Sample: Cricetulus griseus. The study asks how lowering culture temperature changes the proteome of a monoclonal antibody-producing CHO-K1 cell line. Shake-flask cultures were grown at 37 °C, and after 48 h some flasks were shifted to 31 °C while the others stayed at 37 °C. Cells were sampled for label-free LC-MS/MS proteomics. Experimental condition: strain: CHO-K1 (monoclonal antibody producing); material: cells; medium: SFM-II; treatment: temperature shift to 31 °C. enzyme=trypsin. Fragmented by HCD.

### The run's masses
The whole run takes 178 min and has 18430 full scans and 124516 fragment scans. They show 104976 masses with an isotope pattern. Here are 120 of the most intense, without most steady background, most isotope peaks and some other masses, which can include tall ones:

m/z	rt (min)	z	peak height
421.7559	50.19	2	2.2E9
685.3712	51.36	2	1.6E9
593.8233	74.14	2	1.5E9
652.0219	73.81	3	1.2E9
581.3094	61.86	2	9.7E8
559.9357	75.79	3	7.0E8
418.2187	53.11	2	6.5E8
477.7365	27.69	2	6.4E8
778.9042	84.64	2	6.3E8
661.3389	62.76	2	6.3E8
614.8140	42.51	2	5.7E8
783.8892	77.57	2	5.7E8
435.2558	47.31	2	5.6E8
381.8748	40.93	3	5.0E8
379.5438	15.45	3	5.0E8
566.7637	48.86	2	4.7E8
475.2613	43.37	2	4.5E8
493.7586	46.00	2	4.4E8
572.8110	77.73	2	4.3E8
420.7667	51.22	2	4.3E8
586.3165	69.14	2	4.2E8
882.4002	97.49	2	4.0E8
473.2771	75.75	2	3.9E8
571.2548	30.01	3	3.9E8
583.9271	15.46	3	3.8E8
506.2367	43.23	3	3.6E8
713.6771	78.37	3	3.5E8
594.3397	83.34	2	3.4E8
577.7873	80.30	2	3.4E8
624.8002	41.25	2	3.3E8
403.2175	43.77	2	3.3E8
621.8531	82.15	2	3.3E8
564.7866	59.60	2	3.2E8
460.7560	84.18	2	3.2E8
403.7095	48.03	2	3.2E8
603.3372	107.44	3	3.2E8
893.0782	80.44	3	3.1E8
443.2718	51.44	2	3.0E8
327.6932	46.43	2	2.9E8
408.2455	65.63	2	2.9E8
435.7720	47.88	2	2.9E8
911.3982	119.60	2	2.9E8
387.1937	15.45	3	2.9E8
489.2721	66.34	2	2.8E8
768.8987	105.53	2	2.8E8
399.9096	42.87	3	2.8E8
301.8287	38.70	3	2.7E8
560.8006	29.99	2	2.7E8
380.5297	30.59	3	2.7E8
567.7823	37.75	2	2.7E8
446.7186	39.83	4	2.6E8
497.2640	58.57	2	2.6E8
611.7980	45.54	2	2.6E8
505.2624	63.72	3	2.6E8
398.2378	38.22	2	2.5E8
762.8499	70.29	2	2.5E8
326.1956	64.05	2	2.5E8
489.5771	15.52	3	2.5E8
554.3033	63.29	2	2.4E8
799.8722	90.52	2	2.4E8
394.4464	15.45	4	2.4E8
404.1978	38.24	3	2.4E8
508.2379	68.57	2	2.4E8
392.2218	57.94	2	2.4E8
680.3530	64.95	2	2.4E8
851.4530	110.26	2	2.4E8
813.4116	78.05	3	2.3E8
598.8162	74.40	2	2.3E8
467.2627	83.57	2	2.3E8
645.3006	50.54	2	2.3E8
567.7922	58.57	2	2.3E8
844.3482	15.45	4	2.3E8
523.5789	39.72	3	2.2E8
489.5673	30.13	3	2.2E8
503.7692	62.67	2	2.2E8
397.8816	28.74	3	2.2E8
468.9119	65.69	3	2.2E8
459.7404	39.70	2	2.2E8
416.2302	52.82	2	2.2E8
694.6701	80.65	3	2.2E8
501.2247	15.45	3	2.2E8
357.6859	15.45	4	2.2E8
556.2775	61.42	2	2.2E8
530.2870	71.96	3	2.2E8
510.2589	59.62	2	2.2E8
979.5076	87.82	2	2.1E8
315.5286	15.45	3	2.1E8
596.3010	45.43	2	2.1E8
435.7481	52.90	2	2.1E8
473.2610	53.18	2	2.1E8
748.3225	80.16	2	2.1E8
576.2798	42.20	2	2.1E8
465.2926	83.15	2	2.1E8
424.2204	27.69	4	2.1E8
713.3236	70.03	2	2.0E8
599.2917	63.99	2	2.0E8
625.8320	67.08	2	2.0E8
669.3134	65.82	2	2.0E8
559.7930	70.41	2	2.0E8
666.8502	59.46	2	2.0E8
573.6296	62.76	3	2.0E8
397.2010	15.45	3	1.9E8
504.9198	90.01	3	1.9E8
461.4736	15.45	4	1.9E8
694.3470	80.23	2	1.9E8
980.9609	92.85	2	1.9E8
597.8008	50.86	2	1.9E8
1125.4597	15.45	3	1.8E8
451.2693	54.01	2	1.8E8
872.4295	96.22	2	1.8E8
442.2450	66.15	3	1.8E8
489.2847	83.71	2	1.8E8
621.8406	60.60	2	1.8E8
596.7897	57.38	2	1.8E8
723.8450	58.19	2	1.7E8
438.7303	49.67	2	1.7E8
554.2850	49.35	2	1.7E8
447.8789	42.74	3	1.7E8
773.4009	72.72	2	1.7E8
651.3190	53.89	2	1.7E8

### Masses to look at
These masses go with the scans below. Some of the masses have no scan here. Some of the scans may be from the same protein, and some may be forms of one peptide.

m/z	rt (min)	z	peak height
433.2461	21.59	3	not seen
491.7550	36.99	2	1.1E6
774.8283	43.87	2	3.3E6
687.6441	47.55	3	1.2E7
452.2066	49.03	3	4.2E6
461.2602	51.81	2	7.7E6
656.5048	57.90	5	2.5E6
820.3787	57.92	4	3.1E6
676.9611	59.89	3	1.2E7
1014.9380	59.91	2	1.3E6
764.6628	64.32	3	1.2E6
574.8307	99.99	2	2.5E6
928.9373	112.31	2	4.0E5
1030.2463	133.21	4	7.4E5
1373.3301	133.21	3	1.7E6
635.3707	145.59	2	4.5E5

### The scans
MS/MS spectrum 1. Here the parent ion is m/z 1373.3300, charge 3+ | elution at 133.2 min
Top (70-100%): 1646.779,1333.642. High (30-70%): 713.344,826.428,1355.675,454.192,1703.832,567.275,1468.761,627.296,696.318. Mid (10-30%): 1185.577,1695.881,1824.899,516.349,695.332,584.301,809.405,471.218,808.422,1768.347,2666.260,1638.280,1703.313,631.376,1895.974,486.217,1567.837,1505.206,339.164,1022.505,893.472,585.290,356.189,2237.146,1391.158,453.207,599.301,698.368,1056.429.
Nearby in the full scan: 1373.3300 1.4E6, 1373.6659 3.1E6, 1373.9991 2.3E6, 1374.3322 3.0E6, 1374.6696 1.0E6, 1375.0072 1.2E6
Sequence: QVQDLELPSVEVDPC(cam)GDAQAAAEGAVLGLYEFDDLKQK
Confidence: 99%
Explained peaks:
ion	m/z
b(3)-NH3	339.164
b(3)	356.189
b(4)-H2O	453.207
b(4)-NH3	454.192
b(4)	471.218
QDLE internal	486.217
y(4)	516.349
b(5)-NH3	567.275
b(5)	584.301
PSVEVD internal	627.296
y(5)	631.376
b(6)-H2O	695.332
b(6)-NH3	696.318
b(6)	713.344
b(7)-H2O	808.422
b(7)-NH3	809.405
b(7)	826.428
y(7)	893.472
y(8)	1022.505
y(9)	1185.577
y(25)++	1333.642
y(11)	1355.675
y(26)++	1391.158
y(12)	1468.761
y(28)++	1505.206
y(13)	1567.837
y(31)-NH3++	1638.280
y(31)++	1646.779
y(15)	1695.881
y(32)++	1703.313
y(17)	1895.974
y(21)	2237.146
y(25)	2666.260

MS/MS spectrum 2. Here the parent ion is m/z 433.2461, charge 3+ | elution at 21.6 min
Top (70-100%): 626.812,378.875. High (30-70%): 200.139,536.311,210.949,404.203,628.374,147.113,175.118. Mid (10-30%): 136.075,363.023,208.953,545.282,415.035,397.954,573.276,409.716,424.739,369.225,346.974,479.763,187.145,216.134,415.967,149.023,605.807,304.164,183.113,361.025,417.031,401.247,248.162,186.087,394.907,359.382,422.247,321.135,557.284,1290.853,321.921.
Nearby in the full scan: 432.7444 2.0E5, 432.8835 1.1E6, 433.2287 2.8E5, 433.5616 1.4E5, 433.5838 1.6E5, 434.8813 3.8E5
Sequence: none found

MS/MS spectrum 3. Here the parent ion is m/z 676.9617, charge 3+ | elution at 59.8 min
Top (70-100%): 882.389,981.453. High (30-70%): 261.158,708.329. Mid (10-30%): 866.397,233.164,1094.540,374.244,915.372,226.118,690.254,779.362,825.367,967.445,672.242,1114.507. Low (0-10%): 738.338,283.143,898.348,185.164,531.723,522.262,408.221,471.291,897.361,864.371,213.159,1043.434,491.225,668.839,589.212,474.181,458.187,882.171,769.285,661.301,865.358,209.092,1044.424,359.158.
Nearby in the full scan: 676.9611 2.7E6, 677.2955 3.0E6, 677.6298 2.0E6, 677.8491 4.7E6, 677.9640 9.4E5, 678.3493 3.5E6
Sequence: DKDDDTPQFTSAGENFNK
Confidence: 99%
Explained peaks:
ion	m/z
b(2)-H2O	226.118
y(2)	261.158
b(3)	359.158
y(3)	408.221
b(8)++	458.187
b(4)	474.181
y(4)	522.262
b(9)++	531.723
b(5)	589.212
y(12)-H2O++	661.301
b(6)-H2O	672.242
b(6)	690.254
y(6)	708.329
b(7)-H2O	769.285
y(7)	779.362
y(8)	866.397
b(8)-H2O	897.361
b(8)-NH3	898.348
b(8)	915.372
y(9)	967.445
b(9)-H2O	1044.424
y(10)	1114.507
Probably mixed in: LFIVGSNSSSSTR (2+, m/z 677.85): b(3) 374.244, y(7) 738.338, y(8) 825.367, y(9) 882.389, y(10) 981.453, y(11) 1094.540

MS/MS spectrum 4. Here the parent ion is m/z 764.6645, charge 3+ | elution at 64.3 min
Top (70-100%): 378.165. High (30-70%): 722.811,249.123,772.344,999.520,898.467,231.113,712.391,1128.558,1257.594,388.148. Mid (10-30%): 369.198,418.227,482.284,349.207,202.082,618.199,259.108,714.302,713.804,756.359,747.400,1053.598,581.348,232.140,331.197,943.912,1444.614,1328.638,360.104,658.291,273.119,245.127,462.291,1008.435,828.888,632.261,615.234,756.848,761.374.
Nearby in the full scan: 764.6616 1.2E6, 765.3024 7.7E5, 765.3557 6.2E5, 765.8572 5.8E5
Sequence: EFEDDLVEENSSHVEDSPSK
Confidence: 90%
Explained peaks:
ion	m/z
a(2)	249.123
b(2)-H2O	259.108
y(3)	331.197
EDD internal	360.104
a(3)	378.165
b(3)-H2O	388.148
y(4)	418.227
b(5)-H2O	618.199
y(12)++	658.291
y(13)-H2O++	713.804
y(13)-NH3++	714.302
y(13)++	722.811
y(14)++	772.344
y(15)++	828.888
y(17)++	943.912
y(18)++	1008.435
y(13)	1444.614
Probably mixed in: NSAEETWMVIHGR (2+, m/z 765.36): b(2) 202.082, y(2) 232.140, b(3) 273.119, y(3) 369.198, y(4) 482.284, y(5) 581.348, y(6) 712.391, y(7) 898.467, y(8) 999.520, y(9) 1128.558, y(10) 1257.594, y(11) 1328.638

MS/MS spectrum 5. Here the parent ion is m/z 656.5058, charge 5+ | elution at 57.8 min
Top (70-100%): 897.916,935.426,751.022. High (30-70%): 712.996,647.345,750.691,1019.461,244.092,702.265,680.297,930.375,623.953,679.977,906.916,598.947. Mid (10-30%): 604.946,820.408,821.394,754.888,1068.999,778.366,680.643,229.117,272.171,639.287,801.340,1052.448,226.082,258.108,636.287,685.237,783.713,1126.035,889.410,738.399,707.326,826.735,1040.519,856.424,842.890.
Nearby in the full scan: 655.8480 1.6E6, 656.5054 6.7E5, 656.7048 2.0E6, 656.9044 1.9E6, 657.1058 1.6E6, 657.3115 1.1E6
Sequence: NETGGGEGVEVLVNEPYEKDDGEKGQYTHK
Confidence: 90%
Explained peaks:
ion	m/z
b(2)-H2O	226.082
VE internal	229.117
b(2)	244.092
y(15)+++	598.947
y(11)++	639.287
y(17)+++	679.977
b(8)-NH3	685.237
b(8)	702.265
y(18)+++	712.996
y(19)+++	750.691
y(19)+++ isotope	751.022
y(20)+++	783.713
b(9)	801.340
y(21)+++	826.735
y(15)-NH3++	889.410
y(15)++	897.916
b(10)	930.375
y(17)++	1019.461
y(18)++	1068.999

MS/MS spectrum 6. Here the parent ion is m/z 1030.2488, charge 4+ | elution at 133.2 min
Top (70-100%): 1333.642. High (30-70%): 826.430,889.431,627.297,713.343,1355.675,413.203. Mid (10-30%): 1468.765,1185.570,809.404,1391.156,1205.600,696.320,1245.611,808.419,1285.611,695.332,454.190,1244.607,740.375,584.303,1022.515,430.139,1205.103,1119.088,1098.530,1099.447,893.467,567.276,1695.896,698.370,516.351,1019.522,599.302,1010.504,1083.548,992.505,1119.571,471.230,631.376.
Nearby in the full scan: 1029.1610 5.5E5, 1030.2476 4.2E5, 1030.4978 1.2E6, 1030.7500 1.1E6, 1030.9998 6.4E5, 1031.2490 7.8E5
Same neutral mass as scan 1, at another charge and at about the same time. The peaks in common include scan 1's y(7), y(8), y(9), y(11), y(12), y(15), y(25)++ and y(26)++.
Sequence: QVQDLELPSVEVDPC(cam)GDAQAAAEGAVLGLYEFDDLKQK
Confidence: 90%
Explained peaks:
ion	m/z
PSVE internal	413.203
DPC(cam)G internal	430.139
b(4)-NH3	454.190
y(4)	516.351
b(5)-NH3	567.276
b(5)	584.303
PSVEVD internal	627.297
y(5)	631.376
b(6)-H2O	695.332
b(6)-NH3	696.320
b(6)	713.343
b(7)-H2O	808.419
b(7)-NH3	809.404
b(7)	826.430
y(25)+++	889.431
y(7)	893.467
b(9)-H2O	992.505
b(9)	1010.504
y(19)++	1019.522
y(8)	1022.515
y(20)++	1083.548
y(21)++	1119.088
y(9)	1185.570
y(23)++	1205.103
y(23)++ isotope	1205.600
y(25)++	1333.642
y(11)	1355.675
y(26)++	1391.156
y(12)	1468.765
y(15)	1695.896

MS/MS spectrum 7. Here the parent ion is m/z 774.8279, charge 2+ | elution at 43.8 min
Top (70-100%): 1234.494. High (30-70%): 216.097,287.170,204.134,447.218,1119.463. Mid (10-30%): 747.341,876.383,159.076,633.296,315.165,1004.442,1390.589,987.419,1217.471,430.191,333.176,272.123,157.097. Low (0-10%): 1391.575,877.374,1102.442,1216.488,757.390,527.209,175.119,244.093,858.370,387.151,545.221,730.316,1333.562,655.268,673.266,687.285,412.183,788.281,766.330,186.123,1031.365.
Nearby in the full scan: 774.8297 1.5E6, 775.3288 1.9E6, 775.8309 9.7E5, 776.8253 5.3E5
Sequence: SAGVDDQENWNEGK
Confidence: 99%
Explained peaks:
ion	m/z
GV internal	157.097
b(2)	159.076
y(2)-H2O	186.123
y(2)	204.134
b(3)	216.097
DQ internal	244.093
GVD internal	272.123
a(4)	287.170
b(4)	315.165
y(3)	333.176
GVDD internal	387.151
b(5)-H2O	412.183
b(5)	430.191
y(4)	447.218
b(6)-H2O	527.209
b(6)	545.221
y(5)	633.296
b(7)-H2O	655.268
y(12)-NH3++	687.285
y(6)-NH3	730.316
y(6)	747.341
y(7)-H2O	858.370
y(7)	876.383
y(8)-NH3	987.419
y(8)	1004.442
b(10)	1102.442
y(9)	1119.463
b(11)	1216.488
y(10)-NH3	1217.471
y(10)	1234.494
y(11)	1333.562
y(12)	1390.589

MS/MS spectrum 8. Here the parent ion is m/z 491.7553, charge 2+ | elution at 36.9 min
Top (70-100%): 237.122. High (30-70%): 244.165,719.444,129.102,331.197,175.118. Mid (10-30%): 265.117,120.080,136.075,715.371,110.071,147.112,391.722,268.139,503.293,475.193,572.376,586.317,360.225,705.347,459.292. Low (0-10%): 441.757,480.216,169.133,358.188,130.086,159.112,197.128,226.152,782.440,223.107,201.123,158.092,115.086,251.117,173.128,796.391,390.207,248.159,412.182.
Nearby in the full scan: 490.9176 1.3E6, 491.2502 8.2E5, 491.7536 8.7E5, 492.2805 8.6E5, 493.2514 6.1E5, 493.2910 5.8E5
Sequence: (pyro)-QRPDLGSAR
Confidence: 99%
Explained peaks:
ion	m/z
y(1)-NH3	158.092
y(1)	175.118
b(2)	268.139
y(7)++	358.188
y(4)	390.207
b(4)	480.216
y(5)	503.293
y(7)	715.371
Probably mixed in: TYFLKPSK (2+, m/z 492.28): y(1) 147.112, b(2) 265.117, y(3) 331.197, b(3) 412.182, y(4) 459.292, y(5) 572.376, y(6) 719.444

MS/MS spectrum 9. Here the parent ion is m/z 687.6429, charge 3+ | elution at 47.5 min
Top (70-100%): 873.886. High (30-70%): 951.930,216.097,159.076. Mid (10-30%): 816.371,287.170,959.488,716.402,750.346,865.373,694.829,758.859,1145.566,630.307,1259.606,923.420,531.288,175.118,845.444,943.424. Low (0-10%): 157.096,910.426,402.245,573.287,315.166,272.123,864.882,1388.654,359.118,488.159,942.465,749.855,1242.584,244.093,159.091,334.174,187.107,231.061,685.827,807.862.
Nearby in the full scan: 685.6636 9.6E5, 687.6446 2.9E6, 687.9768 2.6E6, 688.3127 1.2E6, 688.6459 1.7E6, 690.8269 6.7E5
Relative to scan 7, the neutral mass is about 512.27 Da heavier. Recurring here: that scan's b(2), b(3) and b(4). Moved by the same mass: scan 7's y(2) to 716.402 (y(6) here), y(3) to 845.444 (y(7) here), y(4) to 959.488 (y(8) here), y(5) to 1145.566 (y(9) here), y(6) to 1259.606 (y(10) here).
Sequence: SAGVDDQENWNEGKENIR
Confidence: 99%
Explained peaks:
ion	m/z
GV internal	157.096
b(2)	159.076
Imm-W	159.091
y(1)	175.118
b(3)	216.097
DD internal	231.061
DQ internal	244.093
GVD internal	272.123
a(4)	287.170
b(4)	315.166
DDQ internal	359.118
y(3)	402.245
DDQE internal	488.159
y(4)	531.288
y(9)++	573.287
y(10)++	630.307
y(11)-H2O++	685.827
y(11)++	694.829
y(6)	716.402
y(12)-H2O++	749.855
y(12)-NH3++	750.346
y(12)++	758.859
y(13)-NH3++	807.862
y(13)++	816.371
y(7)	845.444
y(14)-H2O++	864.882
y(14)-NH3++	865.373
y(14)++	873.886
y(15)++	923.420
y(8)-NH3	942.465
y(16)-NH3++	943.424
y(16)++	951.930
y(8)	959.488
y(9)	1145.566
y(10)-NH3	1242.584
y(10)	1259.606
y(11)	1388.654

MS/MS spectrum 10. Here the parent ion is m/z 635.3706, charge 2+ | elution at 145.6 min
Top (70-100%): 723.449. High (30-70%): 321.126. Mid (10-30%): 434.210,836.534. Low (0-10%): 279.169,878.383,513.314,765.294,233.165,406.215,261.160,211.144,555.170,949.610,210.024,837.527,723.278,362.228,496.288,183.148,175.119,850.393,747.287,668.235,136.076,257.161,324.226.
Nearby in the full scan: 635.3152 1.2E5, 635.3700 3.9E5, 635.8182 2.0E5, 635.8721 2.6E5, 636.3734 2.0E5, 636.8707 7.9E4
Sequence: (ac)-MFLLPLPAVAR
Confidence: 99%
Explained peaks:
ion	m/z
y(1)	175.119
LP-CO internal	183.148
LP internal	211.144
FL-CO internal	233.165
y(5)++	257.161
FL internal	261.160
b(2)	321.126
LLP internal	324.226
y(7)++	362.228
a(3)	406.215
b(3)	434.210
y(5)-NH3	496.288
y(5)	513.314
y(7)	723.449
y(8)	836.534
y(9)	949.610

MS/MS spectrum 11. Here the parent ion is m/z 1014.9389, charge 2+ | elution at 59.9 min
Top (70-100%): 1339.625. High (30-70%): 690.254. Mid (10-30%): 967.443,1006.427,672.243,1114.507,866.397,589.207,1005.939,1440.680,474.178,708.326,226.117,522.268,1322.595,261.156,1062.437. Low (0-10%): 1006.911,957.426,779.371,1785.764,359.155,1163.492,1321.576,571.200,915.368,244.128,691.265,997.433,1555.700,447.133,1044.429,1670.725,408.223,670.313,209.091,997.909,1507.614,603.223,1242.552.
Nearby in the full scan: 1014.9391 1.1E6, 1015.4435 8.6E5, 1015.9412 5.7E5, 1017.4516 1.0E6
Same neutral mass as scan 3, at another charge and at about the same time. Shared peaks include that scan's y(2), y(3), y(4), y(6), y(7), y(8), y(9) and y(10).
Sequence: DKDDDTPQFTSAGENFNK
Confidence: 99%
Explained peaks:
ion	m/z
b(2)-H2O	226.117
b(2)	244.128
y(2)	261.156
b(3)	359.155
y(3)	408.223
DDDT internal	447.133
b(4)	474.178
y(4)	522.268
b(5)-H2O	571.200
b(5)	589.207
y(12)++	670.313
b(6)-H2O	672.243
b(6)	690.254
y(6)	708.326
y(7)	779.371
y(8)	866.397
b(8)	915.368
y(17)++	957.426
y(9)	967.443
prec-H2O++	1005.939
prec-NH3++	1006.427
b(9)-H2O	1044.429
b(9)	1062.437
y(10)	1114.507
b(10)	1163.492
y(11)	1242.552
y(12)-NH3	1322.595
y(12)	1339.625
y(13)	1440.680
b(14)	1507.614
y(14)	1555.700
y(15)	1670.725
y(16)	1785.764

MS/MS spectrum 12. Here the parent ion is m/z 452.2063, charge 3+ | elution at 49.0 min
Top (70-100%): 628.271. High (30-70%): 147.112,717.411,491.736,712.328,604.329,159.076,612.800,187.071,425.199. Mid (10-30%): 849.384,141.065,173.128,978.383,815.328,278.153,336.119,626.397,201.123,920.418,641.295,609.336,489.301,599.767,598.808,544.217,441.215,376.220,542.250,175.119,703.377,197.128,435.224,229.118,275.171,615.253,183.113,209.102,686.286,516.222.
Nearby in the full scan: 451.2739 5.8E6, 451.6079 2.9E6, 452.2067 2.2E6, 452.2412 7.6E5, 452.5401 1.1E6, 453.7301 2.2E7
Sequence: VGDYAHAAEYMK
Confidence: 99%
Explained peaks:
ion	m/z
y(1)	147.112
y(2)	278.153
GDY internal	336.119
y(7)++	425.199
y(3)	441.215
y(9)++	542.250
y(10)++	599.767
y(11)++	628.271
y(5)	641.295
y(6)	712.328
y(7)	849.384
y(8)	920.418
Probably mixed in: GELDLTGAK (2+, m/z 452.24): b(2) 187.071, y(3) 275.171, y(4) 376.220, y(5) 489.301, y(6) 604.329, y(7) 717.411

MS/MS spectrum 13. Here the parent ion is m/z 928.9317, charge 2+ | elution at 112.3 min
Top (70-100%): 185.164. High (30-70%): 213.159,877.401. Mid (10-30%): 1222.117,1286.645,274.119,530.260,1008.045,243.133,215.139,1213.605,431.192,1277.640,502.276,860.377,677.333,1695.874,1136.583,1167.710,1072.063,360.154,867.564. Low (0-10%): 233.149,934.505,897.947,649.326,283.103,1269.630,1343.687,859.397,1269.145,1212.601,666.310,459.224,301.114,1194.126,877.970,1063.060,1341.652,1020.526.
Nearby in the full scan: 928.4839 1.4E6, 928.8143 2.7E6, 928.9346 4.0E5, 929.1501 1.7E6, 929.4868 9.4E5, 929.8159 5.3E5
Sequence: SWIEEQEM(ox)GSFLSVAK
Confidence: 60%
Could also be: anything else (confidence 40%)
Explained peaks:
ion	m/z
b(2)	274.119
y(11)	1212.601
y(12)-CH4SO	1277.640
y(12)	1341.652

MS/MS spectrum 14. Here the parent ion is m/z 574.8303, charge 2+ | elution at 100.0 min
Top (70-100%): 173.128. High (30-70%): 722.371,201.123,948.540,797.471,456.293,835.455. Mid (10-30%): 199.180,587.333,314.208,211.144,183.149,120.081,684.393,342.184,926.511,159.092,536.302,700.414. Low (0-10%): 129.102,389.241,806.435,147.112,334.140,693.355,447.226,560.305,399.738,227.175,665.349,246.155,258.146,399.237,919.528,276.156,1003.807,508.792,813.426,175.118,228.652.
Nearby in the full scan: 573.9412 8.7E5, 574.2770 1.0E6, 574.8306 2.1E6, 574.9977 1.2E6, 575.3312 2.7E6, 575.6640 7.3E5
Sequence: SILIGEFLEK
Confidence: 99%
Explained peaks:
ion	m/z
Imm-F	120.081
y(1)-H2O	129.102
y(1)	147.112
a(2)	173.128
IL-CO internal	199.180
b(2)	201.123
IL internal	227.175
y(2)-H2O	258.146
y(2)	276.156
b(3)	314.208
GEF internal	334.140
y(3)	389.241
IGEF internal	447.226
y(4)	536.302
y(5)	665.349
y(6)	722.371
y(7)	835.455
y(8)	948.540
Probably mixed in: LKEAELLEPLMPAIR (3+, m/z 575.00): y(1) 175.118, y(4) 456.293, y(5) 587.333, b(6) 684.393, y(6) 700.414, b(7) 797.471, y(8) 926.511

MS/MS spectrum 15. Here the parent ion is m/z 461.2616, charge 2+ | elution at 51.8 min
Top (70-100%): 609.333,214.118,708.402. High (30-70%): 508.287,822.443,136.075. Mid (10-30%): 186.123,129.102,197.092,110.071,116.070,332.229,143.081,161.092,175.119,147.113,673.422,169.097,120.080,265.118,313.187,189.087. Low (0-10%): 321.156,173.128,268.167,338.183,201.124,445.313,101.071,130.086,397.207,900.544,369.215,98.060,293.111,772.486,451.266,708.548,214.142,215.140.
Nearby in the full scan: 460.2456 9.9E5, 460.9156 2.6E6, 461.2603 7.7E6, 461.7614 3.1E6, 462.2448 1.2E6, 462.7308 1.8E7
Sequence: VNVTGIYR
Confidence: 99%
Explained peaks:
ion	m/z
Imm-Y	136.075
VT-CO internal	173.128
y(1)	175.119
a(2)	186.123
b(2)-NH3	197.092
VT internal	201.124
b(2)	214.118
b(3)	313.187
y(2)-NH3	321.156
y(2)	338.183
b(4)-NH3	397.207
y(3)	451.266
y(4)	508.287
y(5)	609.333
y(6)	708.402
y(7)	822.443

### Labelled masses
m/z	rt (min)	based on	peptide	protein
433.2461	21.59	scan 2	no label	-
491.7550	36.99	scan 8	(pyro)-QRPDLGSAR	Mcm4
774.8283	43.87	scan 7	SAGVDDQENWNEGK	Lap3
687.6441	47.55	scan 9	SAGVDDQENWNEGKENIR	Lap3
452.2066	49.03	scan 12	VGDYAHAAEYMK	Rnmt
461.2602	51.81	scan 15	VNVTGIYR	Mcm4
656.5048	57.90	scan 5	NETGGGEGVEVLVNEPYEKDDGEKGQYTHK	Pitpna
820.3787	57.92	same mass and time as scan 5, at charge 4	NETGGGEGVEVLVNEPYEKDDGEKGQYTHK	Pitpna
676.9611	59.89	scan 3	DKDDDTPQFTSAGENFNK	Lap3
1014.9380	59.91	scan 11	DKDDDTPQFTSAGENFNK	Lap3
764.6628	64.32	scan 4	EFEDDLVEENSSHVEDSPSK	Rnmt
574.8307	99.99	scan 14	SILIGEFLEK	Rnmt
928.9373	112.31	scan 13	SWIEEQEM(ox)GSFLSVAK (uncertain)	Lap3, if the peptide is right
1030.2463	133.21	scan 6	QVQDLELPSVEVDPC(cam)GDAQAAAEGAVLGLYEFDDLKQK	Lap3
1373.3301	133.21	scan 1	QVQDLELPSVEVDPC(cam)GDAQAAAEGAVLGLYEFDDLKQK	Lap3
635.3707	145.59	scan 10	(ac)-MFLLPLPAVAR	Lap3

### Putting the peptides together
- Scans 1, 3, 6, 7, 9, 10 and 11: 5 peptides of Cytosol aminopeptidase (Lap3, A0A098KXE1). These scans cover residues 1-11, 44-61, 105-122 and 131-168 of its 519 residues. Scan 13 may belong here too.
- Scans 4, 12 and 14: 3 peptides of mRNA cap guanine-N(7) methyltransferase (Rnmt, A0A8C2QPL7). These scans cover residues 61-80, 163-172 and 416-427 of its 458 residues.
- Scans 8 and 15: 2 peptides of DNA replication licensing factor MCM4 (Mcm4, G3I2I1). These scans cover residues 113-121 and 387-394 of its 862 residues.